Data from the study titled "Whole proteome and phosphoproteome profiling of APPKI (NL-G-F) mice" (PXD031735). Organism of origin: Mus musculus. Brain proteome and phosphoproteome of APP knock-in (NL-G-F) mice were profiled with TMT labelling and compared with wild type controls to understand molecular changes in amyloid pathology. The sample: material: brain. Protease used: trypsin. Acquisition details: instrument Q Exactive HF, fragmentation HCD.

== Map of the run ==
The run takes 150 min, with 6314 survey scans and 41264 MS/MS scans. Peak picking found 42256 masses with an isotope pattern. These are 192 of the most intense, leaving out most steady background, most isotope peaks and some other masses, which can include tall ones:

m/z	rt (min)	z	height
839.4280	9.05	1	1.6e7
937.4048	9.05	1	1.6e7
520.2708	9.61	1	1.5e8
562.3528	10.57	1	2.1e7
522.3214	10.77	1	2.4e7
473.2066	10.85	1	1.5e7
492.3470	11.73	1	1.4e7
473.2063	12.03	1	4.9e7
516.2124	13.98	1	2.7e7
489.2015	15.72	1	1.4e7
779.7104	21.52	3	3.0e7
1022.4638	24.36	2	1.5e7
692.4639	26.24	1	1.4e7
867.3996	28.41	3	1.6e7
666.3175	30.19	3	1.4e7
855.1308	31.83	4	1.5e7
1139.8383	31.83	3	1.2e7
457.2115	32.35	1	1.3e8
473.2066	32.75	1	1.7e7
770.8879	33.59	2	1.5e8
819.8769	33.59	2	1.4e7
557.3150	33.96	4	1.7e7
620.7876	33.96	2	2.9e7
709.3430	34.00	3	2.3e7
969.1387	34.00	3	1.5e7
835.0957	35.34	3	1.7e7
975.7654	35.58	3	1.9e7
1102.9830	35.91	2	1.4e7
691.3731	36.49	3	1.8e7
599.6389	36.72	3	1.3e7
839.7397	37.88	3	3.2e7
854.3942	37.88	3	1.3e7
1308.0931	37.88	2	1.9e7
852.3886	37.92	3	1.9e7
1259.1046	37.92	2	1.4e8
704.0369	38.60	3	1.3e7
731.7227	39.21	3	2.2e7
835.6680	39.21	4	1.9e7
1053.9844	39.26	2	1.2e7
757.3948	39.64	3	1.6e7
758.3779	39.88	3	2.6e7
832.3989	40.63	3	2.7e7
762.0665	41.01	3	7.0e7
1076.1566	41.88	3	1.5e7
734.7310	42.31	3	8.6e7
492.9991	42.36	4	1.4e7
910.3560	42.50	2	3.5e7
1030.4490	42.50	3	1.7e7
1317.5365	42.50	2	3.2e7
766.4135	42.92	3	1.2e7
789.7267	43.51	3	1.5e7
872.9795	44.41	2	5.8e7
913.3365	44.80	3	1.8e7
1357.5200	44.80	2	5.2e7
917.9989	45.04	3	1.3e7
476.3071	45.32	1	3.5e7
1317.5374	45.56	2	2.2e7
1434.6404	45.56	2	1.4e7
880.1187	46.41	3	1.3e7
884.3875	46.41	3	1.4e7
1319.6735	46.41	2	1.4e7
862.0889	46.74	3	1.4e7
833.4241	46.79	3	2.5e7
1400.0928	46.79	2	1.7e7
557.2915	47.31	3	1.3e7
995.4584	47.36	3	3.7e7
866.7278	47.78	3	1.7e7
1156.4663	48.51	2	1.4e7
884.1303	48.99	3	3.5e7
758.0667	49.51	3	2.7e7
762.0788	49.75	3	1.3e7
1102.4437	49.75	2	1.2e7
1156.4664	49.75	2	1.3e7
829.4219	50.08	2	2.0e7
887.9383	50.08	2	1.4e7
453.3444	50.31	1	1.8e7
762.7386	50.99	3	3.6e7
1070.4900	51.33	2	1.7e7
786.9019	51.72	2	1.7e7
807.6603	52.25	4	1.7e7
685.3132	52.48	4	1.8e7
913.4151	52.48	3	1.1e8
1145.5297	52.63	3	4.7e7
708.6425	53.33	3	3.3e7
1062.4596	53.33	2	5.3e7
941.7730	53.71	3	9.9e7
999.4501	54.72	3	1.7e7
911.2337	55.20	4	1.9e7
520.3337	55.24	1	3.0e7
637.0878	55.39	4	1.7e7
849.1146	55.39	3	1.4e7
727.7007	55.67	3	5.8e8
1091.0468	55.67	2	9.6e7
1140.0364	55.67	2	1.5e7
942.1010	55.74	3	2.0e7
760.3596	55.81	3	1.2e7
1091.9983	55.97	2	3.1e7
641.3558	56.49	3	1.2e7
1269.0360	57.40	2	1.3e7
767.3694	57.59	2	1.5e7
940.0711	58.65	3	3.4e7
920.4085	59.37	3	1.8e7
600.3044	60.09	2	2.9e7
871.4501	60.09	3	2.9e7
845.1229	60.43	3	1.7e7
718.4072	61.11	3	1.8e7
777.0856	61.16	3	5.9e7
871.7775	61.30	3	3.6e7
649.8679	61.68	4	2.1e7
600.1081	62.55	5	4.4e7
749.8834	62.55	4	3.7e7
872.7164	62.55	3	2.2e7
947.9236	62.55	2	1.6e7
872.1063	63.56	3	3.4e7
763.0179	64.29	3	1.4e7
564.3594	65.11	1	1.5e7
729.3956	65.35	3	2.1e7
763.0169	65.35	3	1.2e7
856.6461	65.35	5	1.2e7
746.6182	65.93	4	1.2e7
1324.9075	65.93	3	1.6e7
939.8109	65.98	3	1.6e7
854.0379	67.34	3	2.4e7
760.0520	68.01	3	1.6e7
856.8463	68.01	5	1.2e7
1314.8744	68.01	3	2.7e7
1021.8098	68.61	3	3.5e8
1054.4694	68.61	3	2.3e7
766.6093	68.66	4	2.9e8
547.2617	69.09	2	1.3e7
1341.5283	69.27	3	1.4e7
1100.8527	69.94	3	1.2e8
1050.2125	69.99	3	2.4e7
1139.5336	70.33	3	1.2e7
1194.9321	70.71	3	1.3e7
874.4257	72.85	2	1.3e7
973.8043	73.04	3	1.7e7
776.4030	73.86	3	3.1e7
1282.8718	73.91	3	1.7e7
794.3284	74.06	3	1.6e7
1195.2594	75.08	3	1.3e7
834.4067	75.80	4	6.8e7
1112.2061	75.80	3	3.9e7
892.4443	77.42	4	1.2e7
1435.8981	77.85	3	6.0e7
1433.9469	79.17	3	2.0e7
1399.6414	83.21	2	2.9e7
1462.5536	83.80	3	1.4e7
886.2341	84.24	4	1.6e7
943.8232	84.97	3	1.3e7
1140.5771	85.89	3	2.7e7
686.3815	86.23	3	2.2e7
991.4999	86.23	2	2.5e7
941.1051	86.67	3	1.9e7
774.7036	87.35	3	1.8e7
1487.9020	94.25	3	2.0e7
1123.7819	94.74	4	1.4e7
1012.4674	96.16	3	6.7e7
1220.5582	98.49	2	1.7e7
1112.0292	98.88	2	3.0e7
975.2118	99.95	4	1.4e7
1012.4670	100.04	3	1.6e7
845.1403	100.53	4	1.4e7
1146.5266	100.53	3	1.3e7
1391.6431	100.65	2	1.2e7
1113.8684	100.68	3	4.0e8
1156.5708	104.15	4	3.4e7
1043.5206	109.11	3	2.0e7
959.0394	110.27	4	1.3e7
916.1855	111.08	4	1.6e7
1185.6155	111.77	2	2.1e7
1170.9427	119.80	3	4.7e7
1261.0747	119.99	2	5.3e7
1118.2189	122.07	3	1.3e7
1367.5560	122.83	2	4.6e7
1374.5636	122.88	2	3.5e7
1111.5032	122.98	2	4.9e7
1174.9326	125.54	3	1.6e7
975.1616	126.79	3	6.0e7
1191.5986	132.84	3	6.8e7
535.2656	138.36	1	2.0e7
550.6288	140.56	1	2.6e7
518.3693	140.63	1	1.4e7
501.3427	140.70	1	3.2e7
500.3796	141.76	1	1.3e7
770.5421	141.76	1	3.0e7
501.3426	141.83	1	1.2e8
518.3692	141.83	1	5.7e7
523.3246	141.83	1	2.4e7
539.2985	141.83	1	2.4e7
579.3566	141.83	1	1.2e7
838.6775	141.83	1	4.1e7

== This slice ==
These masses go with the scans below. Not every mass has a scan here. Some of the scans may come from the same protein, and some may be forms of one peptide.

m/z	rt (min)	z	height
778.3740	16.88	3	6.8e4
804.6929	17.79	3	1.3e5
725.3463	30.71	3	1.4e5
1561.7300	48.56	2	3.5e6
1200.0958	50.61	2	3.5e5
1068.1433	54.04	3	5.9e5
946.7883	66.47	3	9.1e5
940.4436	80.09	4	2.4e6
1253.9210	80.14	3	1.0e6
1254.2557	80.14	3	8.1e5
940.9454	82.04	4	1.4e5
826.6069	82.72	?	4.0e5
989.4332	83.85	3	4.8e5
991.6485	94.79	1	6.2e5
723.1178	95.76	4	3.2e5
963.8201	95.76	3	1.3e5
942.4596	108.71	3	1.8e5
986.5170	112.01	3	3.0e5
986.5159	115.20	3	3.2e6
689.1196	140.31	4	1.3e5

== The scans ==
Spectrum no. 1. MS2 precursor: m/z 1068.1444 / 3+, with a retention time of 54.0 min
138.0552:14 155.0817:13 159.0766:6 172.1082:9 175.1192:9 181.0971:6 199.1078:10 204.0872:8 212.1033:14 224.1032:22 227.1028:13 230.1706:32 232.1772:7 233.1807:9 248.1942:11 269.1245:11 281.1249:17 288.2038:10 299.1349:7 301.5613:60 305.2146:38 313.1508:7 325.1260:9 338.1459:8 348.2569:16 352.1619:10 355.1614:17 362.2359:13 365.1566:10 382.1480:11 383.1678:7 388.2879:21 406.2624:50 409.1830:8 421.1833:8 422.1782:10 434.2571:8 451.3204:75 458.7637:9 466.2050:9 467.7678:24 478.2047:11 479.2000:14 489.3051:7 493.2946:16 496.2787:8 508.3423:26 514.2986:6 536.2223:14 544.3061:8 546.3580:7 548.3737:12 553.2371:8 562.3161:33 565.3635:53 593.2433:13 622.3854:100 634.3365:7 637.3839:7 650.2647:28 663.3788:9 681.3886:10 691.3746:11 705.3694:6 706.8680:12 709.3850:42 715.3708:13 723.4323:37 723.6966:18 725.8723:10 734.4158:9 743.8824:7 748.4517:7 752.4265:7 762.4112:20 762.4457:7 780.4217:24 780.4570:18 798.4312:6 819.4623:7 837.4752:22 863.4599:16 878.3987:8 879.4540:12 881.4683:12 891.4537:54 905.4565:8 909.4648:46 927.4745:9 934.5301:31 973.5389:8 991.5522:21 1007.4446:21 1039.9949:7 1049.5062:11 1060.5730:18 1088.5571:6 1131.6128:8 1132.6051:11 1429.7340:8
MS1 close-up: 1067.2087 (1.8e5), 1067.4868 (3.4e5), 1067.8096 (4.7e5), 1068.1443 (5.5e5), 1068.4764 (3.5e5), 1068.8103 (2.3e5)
Peptide call: [+304.2071]-TSS[+79.9663]FAEPGGGGGGGGGGPGGSAS[+79.9663]GPGGTGGGK[+304.2071] as its M+1 isotope, 95%
From: Glycogen synthase kinase-3 alpha (Gsk3a, Q2NL51)
Peak annotations:
y_1+ 451.3204
y_2+ 508.3423
y_3+ 565.3635
y_4+ 622.3854
y_5+ 723.4323
y_6+ 780.4570
y_7+ 837.4752
y_8+ 934.5301
y_8++ 467.7678
y_9+ 991.5522
y_9++ 496.2787
b_1+ 406.2624
b_2+ 493.2946
b_5+ 878.3987
b_6+ 1007.4446
y_6-H2O+ 762.4457
y_7-H2O+ 819.4623
y_8-H2O++ 458.7637
y_9-H2O+ 973.5389
y_10-H3PO4+ 1060.5730
y_11-H3PO4+ 1131.6128
y_15-H3PO4+ 1429.7340
y_15-H3PO4++ 715.3708
y_16-H3PO4++ 743.8824
b_3-H3PO4+ 562.3161
b_4-H3PO4+ 709.3850
b_5-H3PO4+ 780.4217
b_6-H3PO4+ 909.4648
int PG 155.0817
int SA 159.0766
int EP-CO 199.1078
int PGG 212.1033
int EP 227.1028
int PGGG 269.1245
int PGGS 299.1349
int PGGT 313.1508
int AEPG 355.1614
int PGGGGG 383.1678
cleaved tag 305.2146

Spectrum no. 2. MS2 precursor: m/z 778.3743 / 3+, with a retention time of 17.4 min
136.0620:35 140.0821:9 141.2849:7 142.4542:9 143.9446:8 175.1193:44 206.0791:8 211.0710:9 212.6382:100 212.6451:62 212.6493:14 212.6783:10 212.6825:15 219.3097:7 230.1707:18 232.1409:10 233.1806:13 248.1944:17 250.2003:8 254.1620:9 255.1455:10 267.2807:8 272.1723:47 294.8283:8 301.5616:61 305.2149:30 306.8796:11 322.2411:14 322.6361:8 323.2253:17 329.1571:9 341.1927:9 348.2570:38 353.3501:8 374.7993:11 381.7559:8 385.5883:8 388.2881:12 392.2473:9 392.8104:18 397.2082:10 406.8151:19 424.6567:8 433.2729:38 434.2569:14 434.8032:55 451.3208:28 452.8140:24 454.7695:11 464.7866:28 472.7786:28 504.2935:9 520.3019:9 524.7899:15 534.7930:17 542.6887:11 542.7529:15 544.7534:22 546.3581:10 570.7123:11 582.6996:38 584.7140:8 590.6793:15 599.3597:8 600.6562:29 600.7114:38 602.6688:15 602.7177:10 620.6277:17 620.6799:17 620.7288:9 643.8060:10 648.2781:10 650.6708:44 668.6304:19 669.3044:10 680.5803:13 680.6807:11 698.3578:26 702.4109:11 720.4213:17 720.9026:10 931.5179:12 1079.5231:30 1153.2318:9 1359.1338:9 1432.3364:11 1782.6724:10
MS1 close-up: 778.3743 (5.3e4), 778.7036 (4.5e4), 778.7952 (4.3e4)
Peptide call: [+304.2071]-QLSSPNHSPSQS[+79.9663]PNQSPR as its M+1 isotope, 55%; else [+304.2071]-QLSSPNHSPSQSPNQS[+79.9663]PR as its M+1 isotope, 20%; else [+304.2071]-QLSSPNHS[+79.9663]PSQSPNQSPR as its M+1 isotope, 10%; else [+304.2071]-QLSSPNHSPS[+79.9663]QSPNQSPR as its M+1 isotope, 5%
The site of the modification is ambiguous.
From: Formin-2 (Fmn2, Q9JL04)
Peak annotations (first sequence):
y_1+ 175.1193
y_2+ 272.1723
y_6+ 698.3578
b_1+ 433.2729
b_2+ 546.3581
b_4+ 720.4213
b_6+ 931.5179
b_7++ 534.7930
y_2-H2O+ 254.1620
y_2-NH3+ 255.1455
y_3-H2O+ 341.1927
y_10-H3PO4+ 1079.5231
b_4-H2O+ 702.4109
cleaved tag 305.2149

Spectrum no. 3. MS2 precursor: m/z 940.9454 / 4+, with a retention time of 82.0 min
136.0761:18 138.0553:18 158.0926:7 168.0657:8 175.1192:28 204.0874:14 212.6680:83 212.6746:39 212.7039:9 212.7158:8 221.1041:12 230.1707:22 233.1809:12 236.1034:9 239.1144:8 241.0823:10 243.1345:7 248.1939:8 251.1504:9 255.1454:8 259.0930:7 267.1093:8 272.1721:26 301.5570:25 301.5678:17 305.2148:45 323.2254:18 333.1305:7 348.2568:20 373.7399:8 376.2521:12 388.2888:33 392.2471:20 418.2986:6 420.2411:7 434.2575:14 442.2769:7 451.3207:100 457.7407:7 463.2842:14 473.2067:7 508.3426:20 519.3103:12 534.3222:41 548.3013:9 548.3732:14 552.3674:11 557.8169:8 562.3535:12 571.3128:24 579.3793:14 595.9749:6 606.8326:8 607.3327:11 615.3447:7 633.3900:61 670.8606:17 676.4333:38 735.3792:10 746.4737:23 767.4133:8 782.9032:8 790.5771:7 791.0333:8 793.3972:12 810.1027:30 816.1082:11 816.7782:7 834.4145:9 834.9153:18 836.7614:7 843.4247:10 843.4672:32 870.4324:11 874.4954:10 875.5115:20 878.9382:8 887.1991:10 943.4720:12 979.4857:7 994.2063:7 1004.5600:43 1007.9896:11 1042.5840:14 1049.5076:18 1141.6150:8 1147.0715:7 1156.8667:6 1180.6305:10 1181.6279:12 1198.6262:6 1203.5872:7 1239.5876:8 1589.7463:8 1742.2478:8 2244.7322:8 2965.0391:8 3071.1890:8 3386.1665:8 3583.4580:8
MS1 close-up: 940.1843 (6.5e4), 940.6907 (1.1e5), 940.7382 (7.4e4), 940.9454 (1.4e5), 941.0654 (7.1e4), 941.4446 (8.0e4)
Peptide call: [+304.2071]-SAAVLEEHAQEDTAQETHLSS[+79.9663]PAES[+79.9663]PQK[+304.2071] as its M+2 isotope, 55%; else [+304.2071]-SAAVLEEHAQEDTAQETHLS[+79.9663]SPAES[+79.9663]PQK[+304.2071] as its M+2 isotope, 20%; else [+304.2071]-SAAVLEEHAQEDTAQET[+79.9663]HLSSPAES[+79.9663]PQK[+304.2071] as its M+2 isotope, 10%; else [+304.2071]-SAAVLEEHAQEDT[+79.9663]AQETHLSSPAES[+79.9663]PQK[+304.2071] as its M+2 isotope, 10%
The site of the modification is ambiguous.
From: Ankyrin repeat and sterile alpha motif domain-containing protein 1B (Anks1b, Q8BIZ1)
Peak annotations (first sequence):
y_1+ 451.3207
y_2+ 579.3793
y_3+ 676.4333
y_4+ 843.4247
b_1+ 392.2471
b_2+ 463.2842
b_3+ 534.3222
b_4+ 633.3900
b_5+ 746.4737
b_6+ 875.5115
b_7+ 1004.5600
b_8+ 1141.6150
b_8++ 571.3128
b_9++ 606.8326
b_10++ 670.8606
b_11++ 735.3792
b_14++ 878.9382
y_2-NH3+ 562.3535
y_5-H3PO4+ 874.4954
y_7-H3PO4+ 1042.5840
b_13-H2O++ 834.4145
b_14-NH3++ 870.4324
b_17-NH3++ 1049.5076
cleaved tag 305.2148
b_9++ isotope 607.3327
b_13-H2O++ isotope 834.9153

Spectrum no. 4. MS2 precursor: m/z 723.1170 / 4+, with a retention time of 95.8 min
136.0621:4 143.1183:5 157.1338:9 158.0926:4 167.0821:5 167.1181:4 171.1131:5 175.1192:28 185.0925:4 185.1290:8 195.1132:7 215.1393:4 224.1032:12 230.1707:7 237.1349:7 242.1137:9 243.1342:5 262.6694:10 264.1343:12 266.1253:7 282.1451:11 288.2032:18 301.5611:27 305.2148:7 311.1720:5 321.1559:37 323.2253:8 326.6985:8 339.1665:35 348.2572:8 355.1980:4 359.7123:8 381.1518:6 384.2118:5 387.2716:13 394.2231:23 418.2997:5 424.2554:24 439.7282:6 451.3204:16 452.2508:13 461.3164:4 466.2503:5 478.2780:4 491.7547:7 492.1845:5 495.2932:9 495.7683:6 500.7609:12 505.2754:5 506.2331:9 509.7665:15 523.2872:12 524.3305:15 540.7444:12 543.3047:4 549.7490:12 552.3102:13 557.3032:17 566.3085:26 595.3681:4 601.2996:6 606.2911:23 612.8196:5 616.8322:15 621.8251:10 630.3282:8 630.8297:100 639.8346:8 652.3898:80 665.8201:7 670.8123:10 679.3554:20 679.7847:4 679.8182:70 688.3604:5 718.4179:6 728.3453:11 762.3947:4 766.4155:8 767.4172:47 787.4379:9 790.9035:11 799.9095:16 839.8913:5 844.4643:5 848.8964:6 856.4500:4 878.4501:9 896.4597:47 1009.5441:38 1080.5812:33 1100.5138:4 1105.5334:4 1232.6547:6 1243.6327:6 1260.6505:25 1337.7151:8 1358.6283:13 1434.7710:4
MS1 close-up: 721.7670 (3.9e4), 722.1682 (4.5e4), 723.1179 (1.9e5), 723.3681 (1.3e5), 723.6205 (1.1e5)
Peptide call: [+304.2071]-RQES[+79.9663]GSSLEPPSGLALEDGAHVLR, 95%
From: Trafficking protein particle complex subunit 10 (Trappc10, Q3TLI0)
Peak annotations:
y_1+ 175.1192
y_2+ 288.2032
y_3+ 387.2716
y_4+ 524.3305
y_4++ 262.6694
y_5+ 595.3681
y_6+ 652.3898
y_6++ 326.6985
y_7+ 767.4172
y_7++ 384.2118
y_8+ 896.4597
y_9+ 1009.5441
y_9++ 505.2754
y_10+ 1080.5812
y_13+ 1337.7151
y_14+ 1434.7710
y_15++ 766.4155
b_1+ 461.3164
b_3+ 718.4179
b_3++ 359.7123
b_9+ 1358.6283
b_9++ 679.8182
b_10++ 728.3453
b_13++ 848.8964
y_1-NH3+ 158.0926
y_8-H2O+ 878.4501
y_8-H2O++ 439.7282
b_4-H3PO4+ 787.4379
b_4-H3PO4++ 394.2231
b_5-H3PO4+ 844.4643
b_6-H3PO4++ 466.2503
b_6-H2O++ 506.2331
b_7-H3PO4++ 509.7665
b_7-H2O++ 549.7490
b_8-H3PO4++ 566.3085
b_8-H2O++ 606.2911
b_9-H3PO4+ 1260.6505
b_9-H3PO4++ 630.8297
b_9-H2O++ 670.8123
b_10-H3PO4++ 679.3554
b_13-H3PO4++ 799.9095
b_13-H2O++ 839.8913
b_14-H3PO4++ 856.4500
int GL-CO 143.1183
int LA-CO 157.1338
int PS-H2O 167.0821
int PP-CO 167.1181
int GL 171.1131
int PS 185.0925
int LA 185.1290
int PP 195.1132
int LE-CO 215.1393
int PSG-H2O 224.1032
int HV 237.1349
int PSG 242.1137
int LE 243.1342
int PPS-H2O 264.1343
int GAH 266.1253
int PPS 282.1451
int PPSG 339.1665
int PSGL 355.1980
int DGAH 381.1518
int PPSGL 452.2508
int PPSGLA 523.2872
cleaved tag 305.2148

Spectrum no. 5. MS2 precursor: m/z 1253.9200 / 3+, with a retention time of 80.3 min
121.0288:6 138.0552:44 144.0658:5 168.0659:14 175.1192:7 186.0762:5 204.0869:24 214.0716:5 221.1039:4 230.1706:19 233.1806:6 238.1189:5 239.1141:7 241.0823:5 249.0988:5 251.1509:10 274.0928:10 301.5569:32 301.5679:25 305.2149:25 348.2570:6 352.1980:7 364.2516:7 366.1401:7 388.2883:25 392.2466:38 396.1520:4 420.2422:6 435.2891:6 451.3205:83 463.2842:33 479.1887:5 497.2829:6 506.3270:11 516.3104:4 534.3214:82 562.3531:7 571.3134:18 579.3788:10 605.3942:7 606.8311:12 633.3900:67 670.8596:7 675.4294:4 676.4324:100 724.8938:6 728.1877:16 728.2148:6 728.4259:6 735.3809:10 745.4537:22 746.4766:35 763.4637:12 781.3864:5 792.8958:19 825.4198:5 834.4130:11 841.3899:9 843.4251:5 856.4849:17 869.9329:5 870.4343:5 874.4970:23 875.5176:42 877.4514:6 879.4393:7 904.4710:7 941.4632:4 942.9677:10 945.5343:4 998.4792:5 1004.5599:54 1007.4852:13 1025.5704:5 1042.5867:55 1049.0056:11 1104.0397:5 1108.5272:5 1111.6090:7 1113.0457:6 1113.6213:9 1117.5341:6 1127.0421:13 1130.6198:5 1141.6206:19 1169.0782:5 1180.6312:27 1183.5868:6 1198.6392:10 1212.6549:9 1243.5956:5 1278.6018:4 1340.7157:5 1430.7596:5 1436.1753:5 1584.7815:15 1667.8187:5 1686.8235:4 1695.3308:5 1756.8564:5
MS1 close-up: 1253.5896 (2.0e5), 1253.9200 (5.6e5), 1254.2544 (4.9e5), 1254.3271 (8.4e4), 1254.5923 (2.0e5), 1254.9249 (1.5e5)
Peptide call: [+304.2071]-SAAVLEEHAQEDT[+79.9663]AQETHLSSPAES[+79.9663]PQK[+304.2071] as its M+1 isotope, 50%; else [+304.2071]-SAAVLEEHAQEDTAQET[+79.9663]HLSSPAES[+79.9663]PQK[+304.2071] as its M+1 isotope, 30%; else [+304.2071]-SAAVLEEHAQEDTAQETHLSS[+79.9663]PAES[+79.9663]PQK[+304.2071] as its M+1 isotope, 15%; else [+304.2071]-SAAVLEEHAQEDTAQETHLS[+79.9663]SPAES[+79.9663]PQK[+304.2071] as its M+1 isotope, 5%
The site of the modification is ambiguous.
From: Ankyrin repeat and sterile alpha motif domain-containing protein 1B (Anks1b, Q8BIZ1)
Peak annotations (first sequence):
y_1+ 451.3205
y_2+ 579.3788
y_3+ 676.4324
y_4+ 843.4251
b_1+ 392.2466
b_2+ 463.2842
b_3+ 534.3214
b_4+ 633.3900
b_5+ 746.4766
b_6+ 875.5176
b_7+ 1004.5599
b_8+ 1141.6206
b_8++ 571.3134
b_9+ 1212.6549
b_9++ 606.8311
b_10+ 1340.7157
b_10++ 670.8596
b_11++ 735.3809
b_12+ 1584.7815
b_12++ 792.8958
y_2-NH3+ 562.3531
y_4-H3PO4+ 745.4537
y_4-H2O+ 825.4198
y_5-H3PO4+ 874.4970
y_6-H3PO4+ 945.5343
y_7-H3PO4+ 1042.5867
b_3-H2O+ 516.3104
b_13-H3PO4+ 1667.8187
b_13-H3PO4++ 834.4130
b_14-H3PO4++ 869.9329
b_16-H3PO4++ 998.4792
b_17-H3PO4++ 1049.0056
b_18-H3PO4++ 1117.5341
a_1+ 364.2516
a_2+ 435.2891
a_3+ 506.3270
a_4+ 605.3942
a_8+ 1113.6213
int TH-H2O 221.1039
int TH 239.1141
int HL 251.1509
int THL 352.1980
int EEH 396.1520
cleaved tag 305.2149
b_14-H3PO4++ isotope 870.4343

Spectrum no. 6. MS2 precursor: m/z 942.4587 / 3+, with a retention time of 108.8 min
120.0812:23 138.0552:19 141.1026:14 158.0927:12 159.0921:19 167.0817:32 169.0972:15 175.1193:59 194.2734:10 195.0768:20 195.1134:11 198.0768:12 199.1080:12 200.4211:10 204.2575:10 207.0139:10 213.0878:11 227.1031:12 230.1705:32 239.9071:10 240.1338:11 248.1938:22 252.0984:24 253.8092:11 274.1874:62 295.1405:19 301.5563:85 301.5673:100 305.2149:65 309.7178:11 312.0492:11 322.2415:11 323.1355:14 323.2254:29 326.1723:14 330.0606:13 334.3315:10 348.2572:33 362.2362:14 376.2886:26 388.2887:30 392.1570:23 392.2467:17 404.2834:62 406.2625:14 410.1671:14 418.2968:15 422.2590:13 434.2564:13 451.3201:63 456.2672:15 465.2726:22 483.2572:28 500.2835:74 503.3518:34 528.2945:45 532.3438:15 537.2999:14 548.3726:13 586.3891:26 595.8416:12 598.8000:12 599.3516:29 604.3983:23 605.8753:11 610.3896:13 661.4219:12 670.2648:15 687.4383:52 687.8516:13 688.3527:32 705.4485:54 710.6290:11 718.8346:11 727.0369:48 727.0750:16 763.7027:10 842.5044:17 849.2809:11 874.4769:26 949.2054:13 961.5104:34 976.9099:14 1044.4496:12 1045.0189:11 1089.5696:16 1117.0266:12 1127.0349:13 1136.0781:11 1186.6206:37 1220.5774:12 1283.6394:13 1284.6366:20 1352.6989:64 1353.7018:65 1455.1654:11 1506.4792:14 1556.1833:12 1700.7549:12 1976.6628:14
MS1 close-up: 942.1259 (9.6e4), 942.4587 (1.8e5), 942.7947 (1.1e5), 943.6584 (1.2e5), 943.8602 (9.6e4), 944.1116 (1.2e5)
Peptide call: [+304.2071]-VVTTHSSGWDPS[+79.9663]PGASFQVPEVR as its M+1 isotope, 98%
From: MAP6 domain-containing protein 1 (Map6d1, Q14BB9)
Peak annotations:
y_1+ 175.1193
y_2+ 274.1874
y_4+ 500.2835
y_5+ 599.3516
y_7+ 874.4769
y_8+ 961.5104
y_10+ 1089.5696
y_11+ 1186.6206
b_1+ 404.2834
b_2+ 503.3518
b_3+ 604.3983
b_4+ 705.4485
b_5+ 842.5044
b_6++ 465.2726
b_8++ 537.2999
b_10++ 687.8516
y_1-NH3+ 158.0927
y_4-NH3+ 483.2572
y_13-H3PO4+ 1352.6989
b_3-H2O+ 586.3891
b_4-H2O+ 687.4383
b_6-H2O++ 456.2672
b_8-H2O++ 528.2945
a_1+ 376.2886
int VPE 326.1723
immonium F 120.0812
immonium W 159.0921
cleaved tag 305.2149
b_10++ isotope 688.3527
y_13-H3PO4+ isotope 1353.7018

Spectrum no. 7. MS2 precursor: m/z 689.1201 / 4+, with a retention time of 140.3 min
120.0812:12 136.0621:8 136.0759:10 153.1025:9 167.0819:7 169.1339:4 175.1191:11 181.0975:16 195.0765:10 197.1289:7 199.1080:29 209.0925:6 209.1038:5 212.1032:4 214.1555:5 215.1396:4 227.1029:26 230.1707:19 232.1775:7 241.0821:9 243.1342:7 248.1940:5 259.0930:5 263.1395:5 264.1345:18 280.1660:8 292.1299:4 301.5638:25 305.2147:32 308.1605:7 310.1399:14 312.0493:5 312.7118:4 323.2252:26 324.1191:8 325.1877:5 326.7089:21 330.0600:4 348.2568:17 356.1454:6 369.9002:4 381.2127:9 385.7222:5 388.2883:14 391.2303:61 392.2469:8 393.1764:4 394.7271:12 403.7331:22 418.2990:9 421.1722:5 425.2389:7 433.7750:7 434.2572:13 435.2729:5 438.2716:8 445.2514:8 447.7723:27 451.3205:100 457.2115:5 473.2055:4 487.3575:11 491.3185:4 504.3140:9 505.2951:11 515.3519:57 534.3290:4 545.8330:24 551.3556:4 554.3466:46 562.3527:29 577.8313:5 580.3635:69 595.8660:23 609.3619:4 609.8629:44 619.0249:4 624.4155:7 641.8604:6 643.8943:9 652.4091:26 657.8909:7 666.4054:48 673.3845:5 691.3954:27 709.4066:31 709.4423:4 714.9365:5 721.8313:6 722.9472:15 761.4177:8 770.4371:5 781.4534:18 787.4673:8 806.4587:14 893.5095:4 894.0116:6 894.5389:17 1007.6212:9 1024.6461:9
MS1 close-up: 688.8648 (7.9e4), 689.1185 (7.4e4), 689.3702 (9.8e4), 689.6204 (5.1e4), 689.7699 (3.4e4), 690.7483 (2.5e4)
Peptide call: [+304.2071]-PLHELIM[+15.9949]QLLEET[+79.9663]PEEK[+304.2071], 90%
From: Platelet-activating factor acetylhydrolase IB subunit alpha2 (Pafah1b2, Q61206)
Peak annotations:
y_1+ 451.3205
y_2+ 580.3635
y_3+ 709.4066
y_4+ 806.4587
y_4++ 403.7331
b_2+ 515.3519
b_3+ 652.4091
b_3++ 326.7089
b_4+ 781.4534
b_4++ 391.2303
b_5+ 894.5389
b_5++ 447.7723
b_6+ 1007.6212
b_6++ 504.3140
b_7++ 577.8313
b_8++ 641.8604
y_2-H2O+ 562.3527
y_3-H2O+ 691.3954
y_4-H2O++ 394.7271
y_5-H3PO4++ 445.2514
a_2+ 487.3575
a_3+ 624.4155
int PE-CO 199.1080
int PE-H2O 209.0925
int EL-CO 215.1396
int PE 227.1029
int EE-H2O 241.0821
int EL 243.1342
int EE 259.0930
int PEE 356.1454
cleaved tag 305.2147

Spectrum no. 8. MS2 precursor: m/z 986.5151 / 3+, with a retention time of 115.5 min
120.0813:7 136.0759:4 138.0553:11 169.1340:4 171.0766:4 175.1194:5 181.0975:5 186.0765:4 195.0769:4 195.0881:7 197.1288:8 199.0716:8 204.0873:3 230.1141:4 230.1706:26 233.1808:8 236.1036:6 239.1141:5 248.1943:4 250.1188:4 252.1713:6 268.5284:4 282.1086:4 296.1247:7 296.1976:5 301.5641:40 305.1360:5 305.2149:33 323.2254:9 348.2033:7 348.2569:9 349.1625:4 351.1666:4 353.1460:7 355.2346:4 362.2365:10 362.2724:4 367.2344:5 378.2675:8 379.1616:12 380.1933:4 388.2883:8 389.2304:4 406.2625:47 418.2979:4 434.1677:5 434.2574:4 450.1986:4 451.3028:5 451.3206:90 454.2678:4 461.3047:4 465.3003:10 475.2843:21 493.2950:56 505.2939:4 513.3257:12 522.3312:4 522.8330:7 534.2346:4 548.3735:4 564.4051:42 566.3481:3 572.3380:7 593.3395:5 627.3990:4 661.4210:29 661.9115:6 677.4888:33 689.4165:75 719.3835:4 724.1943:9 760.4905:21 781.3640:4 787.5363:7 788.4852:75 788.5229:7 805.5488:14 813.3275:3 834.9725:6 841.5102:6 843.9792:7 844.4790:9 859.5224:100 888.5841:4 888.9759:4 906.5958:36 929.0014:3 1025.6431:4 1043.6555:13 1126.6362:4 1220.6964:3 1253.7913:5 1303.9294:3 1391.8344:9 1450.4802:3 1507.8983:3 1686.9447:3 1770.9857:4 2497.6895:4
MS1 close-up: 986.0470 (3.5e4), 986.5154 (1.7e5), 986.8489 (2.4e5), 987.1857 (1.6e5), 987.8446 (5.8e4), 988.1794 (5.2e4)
Peptide call: [+304.2071]-TSPVVAPTSEPS[+79.9663]S[+79.9663]PLHTQLLK[+304.2071], 45%; else [+304.2071]-TSPVVAPTS[+79.9663]EPSS[+79.9663]PLHTQLLK[+304.2071], 30%; else [+304.2071]-TSPVVAPT[+79.9663]SEPSS[+79.9663]PLHTQLLK[+304.2071], 25%
The site of the modification is ambiguous.
From: SLIT-ROBO Rho GTPase-activating protein 2 (Srgap2, Q91Z67)
Peak annotations (first sequence):
y_1+ 451.3206
y_2+ 564.4051
y_3+ 677.4888
y_4+ 805.5488
y_5+ 906.5958
y_6+ 1043.6555
y_6++ 522.3312
y_8+ 1253.7913
y_8++ 627.3990
b_1+ 406.2625
b_2+ 493.2950
b_4+ 689.4165
b_5+ 788.4852
b_6+ 859.5224
y_4-H2O+ 787.5363
y_4-NH3+ 788.5229
y_5-H2O+ 888.5841
y_6-H2O+ 1025.6431
y_6-H2O++ 513.3257
y_9-H3PO4++ 661.9115
b_2-H2O+ 475.2843
b_3-H2O+ 572.3380
b_6-H2O+ 841.5102
b_9-H2O+ 1126.6362
a_1+ 378.2675
a_2+ 465.3003
a_4+ 661.4210
a_5+ 760.4905
int PV-CO 169.1340
int PV 197.1288
int TQ 230.1141
int HT 239.1141
int PVV 296.1976
int PLH 348.2033
int QLL 355.2346
int PVVA 367.2344
cleaved tag 305.2149

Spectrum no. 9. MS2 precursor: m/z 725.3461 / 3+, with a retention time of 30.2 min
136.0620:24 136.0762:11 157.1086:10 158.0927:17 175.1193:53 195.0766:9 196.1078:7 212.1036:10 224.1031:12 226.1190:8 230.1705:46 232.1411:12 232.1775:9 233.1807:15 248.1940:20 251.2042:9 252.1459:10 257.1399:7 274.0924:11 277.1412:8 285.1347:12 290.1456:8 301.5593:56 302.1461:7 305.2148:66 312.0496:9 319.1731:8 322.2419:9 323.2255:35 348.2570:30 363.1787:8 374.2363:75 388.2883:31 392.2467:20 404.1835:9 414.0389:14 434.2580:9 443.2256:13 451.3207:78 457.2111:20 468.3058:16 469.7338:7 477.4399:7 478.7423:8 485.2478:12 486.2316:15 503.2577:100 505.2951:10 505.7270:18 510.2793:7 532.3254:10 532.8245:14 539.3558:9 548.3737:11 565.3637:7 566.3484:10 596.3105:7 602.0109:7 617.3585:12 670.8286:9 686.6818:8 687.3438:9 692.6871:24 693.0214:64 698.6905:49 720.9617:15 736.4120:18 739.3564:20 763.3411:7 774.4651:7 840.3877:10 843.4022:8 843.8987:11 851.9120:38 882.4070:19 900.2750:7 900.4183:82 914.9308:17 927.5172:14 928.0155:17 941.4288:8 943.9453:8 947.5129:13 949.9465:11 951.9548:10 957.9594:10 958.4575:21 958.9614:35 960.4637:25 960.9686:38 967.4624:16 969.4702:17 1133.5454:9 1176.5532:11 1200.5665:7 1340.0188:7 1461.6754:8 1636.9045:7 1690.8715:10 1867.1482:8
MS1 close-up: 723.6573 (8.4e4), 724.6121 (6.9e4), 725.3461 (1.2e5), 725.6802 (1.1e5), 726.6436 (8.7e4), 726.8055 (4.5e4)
Peptide call: [+304.2071]-S[+79.9663]PQHFHRPGNEPSSGR, 99%
From: Isoform 2 of Actin-binding LIM protein 1 (Ablim1, Q8K4G5-2) (or a close relative)
Peak annotations:
y_1+ 175.1193
y_2+ 232.1411
y_3+ 319.1731
y_5+ 503.2577
y_9+ 900.4183
y_12++ 670.8286
y_13++ 739.3564
y_15++ 851.9120
y_1-H2O+ 157.1086
y_1-NH3+ 158.0927
y_3-NH3+ 302.1461
y_5-H2O+ 485.2478
y_5-NH3+ 486.2316
y_9-H2O+ 882.4070
y_11-NH3+ 1176.5532
y_15-NH3++ 843.4022
b_4-H3PO4+ 736.4120
p-H3PO4+++ 692.6871
int PQH 363.1787
cleaved tag 305.2148
y_15-NH3++ isotope 843.8987

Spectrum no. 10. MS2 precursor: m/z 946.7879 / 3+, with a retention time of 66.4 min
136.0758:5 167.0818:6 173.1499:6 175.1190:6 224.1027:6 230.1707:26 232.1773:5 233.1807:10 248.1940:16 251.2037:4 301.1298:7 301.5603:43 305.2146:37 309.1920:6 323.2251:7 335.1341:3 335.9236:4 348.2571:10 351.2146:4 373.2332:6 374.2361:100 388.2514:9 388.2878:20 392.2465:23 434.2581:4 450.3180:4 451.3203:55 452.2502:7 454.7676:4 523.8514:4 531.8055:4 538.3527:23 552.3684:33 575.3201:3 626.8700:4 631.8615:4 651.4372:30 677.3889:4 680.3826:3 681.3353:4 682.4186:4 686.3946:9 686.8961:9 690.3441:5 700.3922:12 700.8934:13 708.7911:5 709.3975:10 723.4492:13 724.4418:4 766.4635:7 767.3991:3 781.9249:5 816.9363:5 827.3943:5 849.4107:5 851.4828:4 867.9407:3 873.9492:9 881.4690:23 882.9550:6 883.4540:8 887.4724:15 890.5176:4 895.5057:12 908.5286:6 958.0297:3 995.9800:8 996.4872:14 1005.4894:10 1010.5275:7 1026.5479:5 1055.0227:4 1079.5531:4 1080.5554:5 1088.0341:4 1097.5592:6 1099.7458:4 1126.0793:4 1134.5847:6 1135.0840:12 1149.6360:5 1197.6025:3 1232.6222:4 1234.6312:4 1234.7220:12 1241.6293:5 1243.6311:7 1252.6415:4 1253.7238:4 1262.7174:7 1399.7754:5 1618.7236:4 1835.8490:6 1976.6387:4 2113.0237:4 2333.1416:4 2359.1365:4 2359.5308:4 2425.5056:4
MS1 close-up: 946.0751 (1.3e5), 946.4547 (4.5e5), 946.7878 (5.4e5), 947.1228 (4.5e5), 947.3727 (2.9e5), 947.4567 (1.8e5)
Peptide call: [+304.2071]-S[+79.9663]PPRPSPGSLHYS[+79.9663]DEDVTK[+304.2071] as its M+1 isotope, 90%; else [+304.2071]-SPPRPS[+79.9663]PGSLHYS[+79.9663]DEDVTK[+304.2071] as its M+1 isotope, 5%
The site of the modification is ambiguous.
From: Protein sidekick-2 (Sdk2, Q6V4S5)
Peak annotations (first sequence):
y_1+ 451.3203
y_2+ 552.3684
y_3+ 651.4372
y_4+ 766.4635
y_5+ 895.5057
y_6+ 1010.5275
y_7-H3PO4+ 1079.5531
y_9-H3PO4++ 690.3441
y_18-H3PO4++ 1134.5847
b_4-H3PO4+ 724.4418
b_6-H3PO4+ 908.5286
b_6-H3PO4++ 454.7676
b_8-H3PO4++ 531.8055
b_9-H3PO4+ 1149.6360
b_9-H3PO4++ 575.3201
b_10-H3PO4+ 1262.7174
b_10-H3PO4++ 631.8615
b_11-H3PO4+ 1399.7754
b_11-H3PO4++ 700.3922
b_12-H3PO4++ 781.9249
int PPR 351.2146
immonium Y 136.0758
cleaved tag 305.2146
b_11-H3PO4++ isotope 700.8934
y_7-H3PO4+ isotope 1080.5554
y_18-H3PO4++ isotope 1135.0840

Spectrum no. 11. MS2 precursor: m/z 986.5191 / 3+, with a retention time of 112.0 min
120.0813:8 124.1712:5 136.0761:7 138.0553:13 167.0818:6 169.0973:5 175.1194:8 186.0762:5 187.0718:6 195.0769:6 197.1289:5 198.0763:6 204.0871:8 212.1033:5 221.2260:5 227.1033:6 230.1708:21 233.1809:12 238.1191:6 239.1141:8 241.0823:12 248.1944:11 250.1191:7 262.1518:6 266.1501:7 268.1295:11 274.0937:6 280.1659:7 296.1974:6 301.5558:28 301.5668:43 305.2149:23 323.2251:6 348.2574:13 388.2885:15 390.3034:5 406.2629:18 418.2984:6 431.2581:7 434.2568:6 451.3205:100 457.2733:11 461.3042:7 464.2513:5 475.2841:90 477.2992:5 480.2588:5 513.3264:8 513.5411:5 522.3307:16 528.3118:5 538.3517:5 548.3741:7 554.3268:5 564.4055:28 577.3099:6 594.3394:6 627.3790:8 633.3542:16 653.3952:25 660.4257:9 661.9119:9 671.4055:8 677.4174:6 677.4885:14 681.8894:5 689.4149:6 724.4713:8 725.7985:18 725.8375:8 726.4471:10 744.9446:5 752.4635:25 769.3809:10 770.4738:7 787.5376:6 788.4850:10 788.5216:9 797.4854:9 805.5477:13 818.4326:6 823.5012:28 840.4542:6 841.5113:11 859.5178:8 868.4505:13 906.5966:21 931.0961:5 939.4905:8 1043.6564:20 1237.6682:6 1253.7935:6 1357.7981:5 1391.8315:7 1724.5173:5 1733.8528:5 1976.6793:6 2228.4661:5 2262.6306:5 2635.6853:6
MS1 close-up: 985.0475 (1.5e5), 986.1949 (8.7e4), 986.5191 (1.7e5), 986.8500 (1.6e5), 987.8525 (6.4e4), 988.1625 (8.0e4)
Peptide call: [+304.2071]-TS[+79.9663]PVVAPTSEPSS[+79.9663]PLHTQLLK[+304.2071], 85%; else [+304.2071]-TS[+79.9663]PVVAPTS[+79.9663]EPSSPLHTQLLK[+304.2071], 5%
The site of the modification is ambiguous.
From: SLIT-ROBO Rho GTPase-activating protein 2 (Srgap2, Q91Z67)
Peak annotations (first sequence):
y_1+ 451.3205
y_2+ 564.4055
y_3+ 677.4885
y_4+ 805.5477
y_5+ 906.5966
y_6+ 1043.6564
y_6++ 522.3307
y_8+ 1253.7935
b_1+ 406.2629
b_4+ 769.3809
b_5+ 868.4505
b_6+ 939.4905
y_4-H2O+ 787.5376
y_4-NH3+ 788.5216
y_6-H2O++ 513.3264
y_9-H3PO4++ 661.9119
b_2-H3PO4+ 475.2841
b_4-H3PO4+ 671.4055
b_5-H3PO4+ 770.4738
b_6-H3PO4+ 841.5113
a_5+ 840.4542
int PVV 296.1974
int LHTQ 480.2588
int PLHTQ 577.3099
cleaved tag 305.2149

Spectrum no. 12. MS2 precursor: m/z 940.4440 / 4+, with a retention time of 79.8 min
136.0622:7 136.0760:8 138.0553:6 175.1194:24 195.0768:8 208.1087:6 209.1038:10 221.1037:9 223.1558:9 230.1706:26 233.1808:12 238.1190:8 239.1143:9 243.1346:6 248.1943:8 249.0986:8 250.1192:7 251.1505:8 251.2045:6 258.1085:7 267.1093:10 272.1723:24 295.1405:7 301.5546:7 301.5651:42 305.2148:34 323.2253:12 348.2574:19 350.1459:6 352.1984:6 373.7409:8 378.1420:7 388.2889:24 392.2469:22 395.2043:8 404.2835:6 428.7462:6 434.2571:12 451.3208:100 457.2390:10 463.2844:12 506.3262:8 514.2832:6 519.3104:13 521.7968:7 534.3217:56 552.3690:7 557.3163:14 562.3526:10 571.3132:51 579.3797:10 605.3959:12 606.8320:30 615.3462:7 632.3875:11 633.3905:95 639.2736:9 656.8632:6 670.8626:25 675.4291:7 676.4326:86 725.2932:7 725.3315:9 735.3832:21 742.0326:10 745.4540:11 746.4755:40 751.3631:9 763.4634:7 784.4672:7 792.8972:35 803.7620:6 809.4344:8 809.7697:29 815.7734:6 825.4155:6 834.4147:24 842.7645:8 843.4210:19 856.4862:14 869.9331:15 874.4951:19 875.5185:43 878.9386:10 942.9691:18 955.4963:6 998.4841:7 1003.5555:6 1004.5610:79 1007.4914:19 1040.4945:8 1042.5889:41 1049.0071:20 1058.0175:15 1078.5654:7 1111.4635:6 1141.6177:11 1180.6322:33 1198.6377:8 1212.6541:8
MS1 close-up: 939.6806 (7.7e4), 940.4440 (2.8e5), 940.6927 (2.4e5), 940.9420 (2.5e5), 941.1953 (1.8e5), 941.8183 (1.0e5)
Peptide call: [+304.2071]-SAAVLEEHAQEDTAQETHLSS[+79.9663]PAES[+79.9663]PQK[+304.2071], 70%; else [+304.2071]-SAAVLEEHAQEDTAQETHLS[+79.9663]SPAES[+79.9663]PQK[+304.2071], 20%
The site of the modification is ambiguous.
From: Ankyrin repeat and sterile alpha motif domain-containing protein 1B (Anks1b, Q8BIZ1)
Peak annotations (first sequence):
y_1+ 451.3208
y_2+ 579.3797
y_3+ 676.4326
b_1+ 392.2469
b_2+ 463.2844
b_3+ 534.3217
b_4+ 633.3905
b_5+ 746.4755
b_6+ 875.5185
b_7+ 1004.5610
b_8+ 1141.6177
b_8++ 571.3132
b_9+ 1212.6541
b_9++ 606.8320
b_10++ 670.8626
b_11++ 735.3832
b_12++ 792.8972
b_14++ 878.9386
b_15++ 942.9691
b_16++ 1007.4914
b_17++ 1058.0175
b_18+++ 751.3631
y_2-NH3+ 562.3526
y_4-H3PO4+ 745.4540
y_4-H2O+ 825.4155
y_5-H3PO4+ 874.4951
y_7-H3PO4+ 1042.5889
y_7-H3PO4++ 521.7968
b_13-H2O++ 834.4147
b_14-H2O++ 869.9331
b_16-H2O++ 998.4841
b_17-H2O++ 1049.0071
a_3+ 506.3262
a_4+ 605.3959
int HA 209.1038
int TH-H2O 221.1037
int HL-CO 223.1558
int TH 239.1143
int LE 243.1346
int EH-H2O 249.0986
int HL 251.1505
int QE 258.1085
int EH 267.1093
int THL 352.1984
cleaved tag 305.2148

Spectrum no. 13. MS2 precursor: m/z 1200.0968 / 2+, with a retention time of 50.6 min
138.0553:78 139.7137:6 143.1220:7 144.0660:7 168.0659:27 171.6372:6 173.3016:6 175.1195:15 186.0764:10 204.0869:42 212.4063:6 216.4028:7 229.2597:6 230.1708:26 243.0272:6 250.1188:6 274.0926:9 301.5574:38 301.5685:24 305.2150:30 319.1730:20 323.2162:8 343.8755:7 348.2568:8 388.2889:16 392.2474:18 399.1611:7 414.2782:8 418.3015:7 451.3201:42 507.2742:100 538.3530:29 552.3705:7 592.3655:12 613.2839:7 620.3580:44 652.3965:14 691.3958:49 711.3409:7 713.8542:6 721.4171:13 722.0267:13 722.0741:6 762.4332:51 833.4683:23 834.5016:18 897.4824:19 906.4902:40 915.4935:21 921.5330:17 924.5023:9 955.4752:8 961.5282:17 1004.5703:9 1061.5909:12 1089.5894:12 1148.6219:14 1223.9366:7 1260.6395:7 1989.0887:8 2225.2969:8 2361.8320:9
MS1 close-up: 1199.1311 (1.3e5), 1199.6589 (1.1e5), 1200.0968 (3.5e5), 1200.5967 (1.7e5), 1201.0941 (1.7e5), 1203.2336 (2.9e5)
Peptide call: [+304.2071]-SDIAAAQQSGM[+15.9949]SLS[+79.9663]NSK[+304.2071], 99%
From: Septin 8 (Septin8, B1AQZ0)
Peak annotations:
y_1+ 451.3201
y_2+ 538.3530
y_3+ 652.3965
b_1+ 392.2474
b_2+ 507.2742
b_3+ 620.3580
b_4+ 691.3958
b_5+ 762.4332
b_6+ 833.4683
b_7+ 961.5282
b_8+ 1089.5894
y_4-H3PO4+ 721.4171
y_5-H3PO4+ 834.5016
y_6-H3PO4+ 921.5330
a_3+ 592.3655
a_8+ 1061.5909
cleaved tag 305.2150

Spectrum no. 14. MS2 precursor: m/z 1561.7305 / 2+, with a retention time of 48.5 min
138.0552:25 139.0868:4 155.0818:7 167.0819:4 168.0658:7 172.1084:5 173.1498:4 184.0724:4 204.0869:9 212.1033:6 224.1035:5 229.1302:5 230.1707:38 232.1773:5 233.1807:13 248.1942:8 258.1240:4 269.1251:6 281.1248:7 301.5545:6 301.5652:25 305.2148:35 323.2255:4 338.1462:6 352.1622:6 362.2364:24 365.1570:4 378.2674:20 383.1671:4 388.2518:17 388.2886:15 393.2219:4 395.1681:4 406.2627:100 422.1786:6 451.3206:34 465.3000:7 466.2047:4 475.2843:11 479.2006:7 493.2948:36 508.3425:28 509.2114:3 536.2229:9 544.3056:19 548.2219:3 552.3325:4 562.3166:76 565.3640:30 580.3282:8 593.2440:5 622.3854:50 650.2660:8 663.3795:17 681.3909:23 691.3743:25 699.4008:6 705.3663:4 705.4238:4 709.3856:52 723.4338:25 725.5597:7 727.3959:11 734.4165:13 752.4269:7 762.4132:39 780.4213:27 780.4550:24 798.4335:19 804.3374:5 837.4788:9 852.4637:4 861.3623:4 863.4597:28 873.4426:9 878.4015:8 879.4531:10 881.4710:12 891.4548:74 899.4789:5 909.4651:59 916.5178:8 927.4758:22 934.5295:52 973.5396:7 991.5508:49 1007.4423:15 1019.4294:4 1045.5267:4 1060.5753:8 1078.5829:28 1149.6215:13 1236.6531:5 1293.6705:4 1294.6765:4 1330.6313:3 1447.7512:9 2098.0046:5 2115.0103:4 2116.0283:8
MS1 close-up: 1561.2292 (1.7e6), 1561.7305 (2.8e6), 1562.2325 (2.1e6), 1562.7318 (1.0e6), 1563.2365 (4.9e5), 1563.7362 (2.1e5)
Peptide call: [+304.2071]-TSS[+79.9663]FAEPGGGGGGGGGGPGGSASGPGGTGGGK[+304.2071] as its M+1 isotope, 85%; else [+304.2071]-TS[+79.9663]SFAEPGGGGGGGGGGPGGSASGPGGTGGGK[+304.2071] as its M+1 isotope, 10%
The site of the modification is ambiguous.
From: Glycogen synthase kinase-3 alpha (Gsk3a, Q2NL51)
Peak annotations (first sequence):
y_1+ 451.3206
y_2+ 508.3425
y_3+ 565.3640
y_4+ 622.3854
y_5+ 723.4338
y_6+ 780.4550
y_7+ 837.4788
y_8+ 934.5295
y_9+ 991.5508
y_10+ 1078.5829
y_11+ 1149.6215
y_12+ 1236.6531
y_13+ 1293.6705
y_15+ 1447.7512
y_26+ 2115.0103
b_1+ 406.2627
b_2+ 493.2948
b_5+ 878.4015
b_6+ 1007.4423
y_5-H2O+ 705.4238
y_8-H2O+ 916.5178
y_9-H2O+ 973.5396
y_10-H2O+ 1060.5753
y_26-NH3+ 2098.0046
b_2-H2O+ 475.2843
b_3-H3PO4+ 562.3166
b_4-H3PO4+ 709.3856
b_5-H3PO4+ 780.4213
b_6-H3PO4+ 909.4651
a_1+ 378.2674
a_2+ 465.3000
int PG 155.0818
int PGG 212.1033
int PGGG 269.1251
int PGGGGG 383.1671
cleaved tag 305.2148
y_13+ isotope 1294.6765
y_26+ isotope 2116.0283

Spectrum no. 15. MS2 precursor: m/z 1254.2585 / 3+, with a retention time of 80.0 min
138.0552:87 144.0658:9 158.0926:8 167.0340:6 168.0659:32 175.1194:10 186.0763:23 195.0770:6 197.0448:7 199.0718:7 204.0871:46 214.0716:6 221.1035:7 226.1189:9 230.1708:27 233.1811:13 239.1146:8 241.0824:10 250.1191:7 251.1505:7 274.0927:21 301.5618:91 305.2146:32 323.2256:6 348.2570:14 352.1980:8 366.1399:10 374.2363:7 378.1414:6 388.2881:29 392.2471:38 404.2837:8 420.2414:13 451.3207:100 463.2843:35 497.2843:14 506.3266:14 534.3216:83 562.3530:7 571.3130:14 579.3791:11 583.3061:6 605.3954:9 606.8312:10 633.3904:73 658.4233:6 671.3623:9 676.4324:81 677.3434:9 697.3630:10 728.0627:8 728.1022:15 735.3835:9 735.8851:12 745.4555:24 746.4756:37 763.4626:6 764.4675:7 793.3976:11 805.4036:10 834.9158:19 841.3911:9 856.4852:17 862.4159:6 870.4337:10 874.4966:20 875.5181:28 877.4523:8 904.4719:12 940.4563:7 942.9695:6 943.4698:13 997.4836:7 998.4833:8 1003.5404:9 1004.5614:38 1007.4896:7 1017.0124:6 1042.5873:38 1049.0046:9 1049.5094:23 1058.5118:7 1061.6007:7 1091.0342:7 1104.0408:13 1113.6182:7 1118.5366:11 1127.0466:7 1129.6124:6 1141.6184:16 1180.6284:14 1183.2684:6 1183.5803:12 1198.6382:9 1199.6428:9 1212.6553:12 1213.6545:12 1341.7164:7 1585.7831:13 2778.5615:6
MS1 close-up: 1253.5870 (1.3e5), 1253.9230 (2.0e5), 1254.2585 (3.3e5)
Peptide call: [+304.2071]-SAAVLEEHAQEDTAQETHLS[+79.9663]SPAES[+79.9663]PQK[+304.2071] as its M+2 isotope, 40%; else [+304.2071]-SAAVLEEHAQEDTAQET[+79.9663]HLSSPAES[+79.9663]PQK[+304.2071] as its M+2 isotope, 30%; else [+304.2071]-SAAVLEEHAQEDTAQETHLSS[+79.9663]PAES[+79.9663]PQK[+304.2071] as its M+2 isotope, 10%; else [+304.2071]-SAAVLEEHAQEDT[+79.9663]AQETHLSSPAES[+79.9663]PQK[+304.2071] as its M+2 isotope, 10%
The site of the modification is ambiguous.
From: Ankyrin repeat and sterile alpha motif domain-containing protein 1B (Anks1b, Q8BIZ1)
Peak annotations (first sequence):
y_1+ 451.3207
y_2+ 579.3791
y_3+ 676.4324
b_1+ 392.2471
b_2+ 463.2843
b_3+ 534.3216
b_4+ 633.3904
b_5+ 746.4756
b_6+ 875.5181
b_7+ 1004.5614
b_8+ 1141.6184
b_8++ 571.3130
b_9+ 1212.6553
b_9++ 606.8312
b_11++ 735.3835
b_15++ 942.9695
b_16++ 1007.4896
y_2-NH3+ 562.3530
y_3-H2O+ 658.4233
y_4-H3PO4+ 745.4555
y_5-H3PO4+ 874.4966
y_7-H3PO4+ 1042.5873
y_8-H3PO4+ 1129.6124
b_14-NH3++ 870.4337
b_16-H2O++ 998.4833
b_17-H2O++ 1049.0046
b_17-NH3++ 1049.5094
a_3+ 506.3266
a_4+ 605.3954
a_8+ 1113.6182
int TH-H2O 221.1035
int PQ 226.1189
int TH 239.1146
int HL 251.1505
int THL 352.1980
cleaved tag 305.2146
b_11++ isotope 735.8851
b_15++ isotope 943.4698
b_9+ isotope 1213.6545

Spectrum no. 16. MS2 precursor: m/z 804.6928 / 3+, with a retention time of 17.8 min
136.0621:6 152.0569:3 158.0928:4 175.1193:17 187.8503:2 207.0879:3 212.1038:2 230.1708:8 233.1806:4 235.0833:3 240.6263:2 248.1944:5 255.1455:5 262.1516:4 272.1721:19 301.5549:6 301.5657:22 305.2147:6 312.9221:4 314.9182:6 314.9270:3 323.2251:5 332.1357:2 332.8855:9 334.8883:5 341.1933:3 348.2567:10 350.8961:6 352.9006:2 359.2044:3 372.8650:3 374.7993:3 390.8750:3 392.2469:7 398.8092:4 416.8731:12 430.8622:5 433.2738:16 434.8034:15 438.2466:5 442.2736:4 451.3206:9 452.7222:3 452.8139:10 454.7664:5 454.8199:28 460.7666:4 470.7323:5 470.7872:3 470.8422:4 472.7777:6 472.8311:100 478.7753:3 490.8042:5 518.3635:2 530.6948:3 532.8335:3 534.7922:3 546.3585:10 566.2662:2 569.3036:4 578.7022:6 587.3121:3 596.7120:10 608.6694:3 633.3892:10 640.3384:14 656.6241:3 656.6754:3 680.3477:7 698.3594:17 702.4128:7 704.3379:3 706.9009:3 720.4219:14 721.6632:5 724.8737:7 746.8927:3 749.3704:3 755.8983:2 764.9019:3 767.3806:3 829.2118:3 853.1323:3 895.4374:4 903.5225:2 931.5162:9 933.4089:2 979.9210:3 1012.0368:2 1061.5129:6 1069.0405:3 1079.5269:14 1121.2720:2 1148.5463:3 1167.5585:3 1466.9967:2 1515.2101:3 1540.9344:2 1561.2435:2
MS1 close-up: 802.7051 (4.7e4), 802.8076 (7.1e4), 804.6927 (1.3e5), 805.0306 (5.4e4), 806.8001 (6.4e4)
Peptide call: [+304.2071]-QLSSPNHS[+79.9663]PSQS[+79.9663]PNQSPR, 95%
From: Formin-2 (Fmn2, Q9JL04)
Peak annotations:
y_1+ 175.1193
y_2+ 272.1721
y_3+ 359.2044
y_6+ 698.3594
b_1+ 433.2738
b_2+ 546.3585
b_3+ 633.3892
b_4+ 720.4219
b_6+ 931.5162
b_7++ 534.7922
y_1-NH3+ 158.0928
y_2-NH3+ 255.1455
y_3-H2O+ 341.1933
y_6-H2O+ 680.3477
y_7-H3PO4+ 767.3806
y_8-H3PO4+ 895.4374
y_10-H3PO4+ 1079.5269
b_4-H2O+ 702.4128
b_8-H3PO4++ 569.3036
a_2+ 518.3635
a_6+ 903.5225
cleaved tag 305.2147

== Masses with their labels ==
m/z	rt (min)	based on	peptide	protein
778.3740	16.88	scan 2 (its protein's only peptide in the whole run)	[+304.2071]-QLSSPNHSPSQS[+79.9663]PNQSPR as its M+1 isotope (site uncertain)	Fmn2 (rests on one peptide)
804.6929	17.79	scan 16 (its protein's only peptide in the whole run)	[+304.2071]-QLSSPNHS[+79.9663]PSQS[+79.9663]PNQSPR	Fmn2 (rests on one peptide)
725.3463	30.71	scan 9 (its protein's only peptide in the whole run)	[+304.2071]-S[+79.9663]PQHFHRPGNEPSSGR	Ablim1 (or a close relative) (rests on one peptide)
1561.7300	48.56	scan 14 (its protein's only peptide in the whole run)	[+304.2071]-TSS[+79.9663]FAEPGGGGGGGGGGPGGSASGPGGTGGGK[+304.2071] as its M+1 isotope (site uncertain)	Gsk3a (rests on one peptide)
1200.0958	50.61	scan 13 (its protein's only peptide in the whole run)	[+304.2071]-SDIAAAQQSGM[+15.9949]SLS[+79.9663]NSK[+304.2071]	Septin8 (rests on one peptide)
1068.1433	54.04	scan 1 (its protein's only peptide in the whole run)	[+304.2071]-TSS[+79.9663]FAEPGGGGGGGGGGPGGSAS[+79.9663]GPGGTGGGK[+304.2071] as its M+1 isotope	Gsk3a (rests on one peptide)
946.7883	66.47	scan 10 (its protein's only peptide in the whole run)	[+304.2071]-S[+79.9663]PPRPSPGSLHYS[+79.9663]DEDVTK[+304.2071] as its M+1 isotope (site uncertain)	Sdk2 (rests on one peptide)
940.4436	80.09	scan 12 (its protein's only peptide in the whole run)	[+304.2071]-SAAVLEEHAQEDTAQETHLSS[+79.9663]PAES[+79.9663]PQK[+304.2071] (site uncertain)	Anks1b (rests on one peptide)
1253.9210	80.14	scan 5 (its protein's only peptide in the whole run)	[+304.2071]-SAAVLEEHAQEDT[+79.9663]AQETHLSSPAES[+79.9663]PQK[+304.2071] as its M+1 isotope (site uncertain)	Anks1b (rests on one peptide)
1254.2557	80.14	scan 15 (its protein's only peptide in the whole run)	[+304.2071]-SAAVLEEHAQEDTAQETHLS[+79.9663]SPAES[+79.9663]PQK[+304.2071] as its M+2 isotope (site uncertain)	Anks1b (rests on one peptide)
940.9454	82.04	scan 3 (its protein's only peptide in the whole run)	[+304.2071]-SAAVLEEHAQEDTAQETHLSS[+79.9663]PAES[+79.9663]PQK[+304.2071] as its M+2 isotope (site uncertain)	Anks1b (rests on one peptide)
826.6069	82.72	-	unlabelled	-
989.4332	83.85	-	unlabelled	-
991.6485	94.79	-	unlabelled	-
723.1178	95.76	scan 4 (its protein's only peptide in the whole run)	[+304.2071]-RQES[+79.9663]GSSLEPPSGLALEDGAHVLR	Trappc10 (rests on one peptide)
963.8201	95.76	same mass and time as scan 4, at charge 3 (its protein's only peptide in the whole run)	[+304.2071]-RQES[+79.9663]GSSLEPPSGLALEDGAHVLR	Trappc10 (rests on one peptide)
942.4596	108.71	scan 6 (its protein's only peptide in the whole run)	[+304.2071]-VVTTHSSGWDPS[+79.9663]PGASFQVPEVR as its M+1 isotope	Map6d1 (rests on one peptide)
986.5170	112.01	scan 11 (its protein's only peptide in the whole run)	[+304.2071]-TS[+79.9663]PVVAPTSEPSS[+79.9663]PLHTQLLK[+304.2071] (site uncertain)	Srgap2 (rests on one peptide)
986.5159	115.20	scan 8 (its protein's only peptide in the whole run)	[+304.2071]-TSPVVAPTSEPS[+79.9663]S[+79.9663]PLHTQLLK[+304.2071] (site uncertain)	Srgap2 (rests on one peptide)
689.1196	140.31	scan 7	[+304.2071]-PLHELIM[+15.9949]QLLEET[+79.9663]PEEK[+304.2071]	Pafah1b2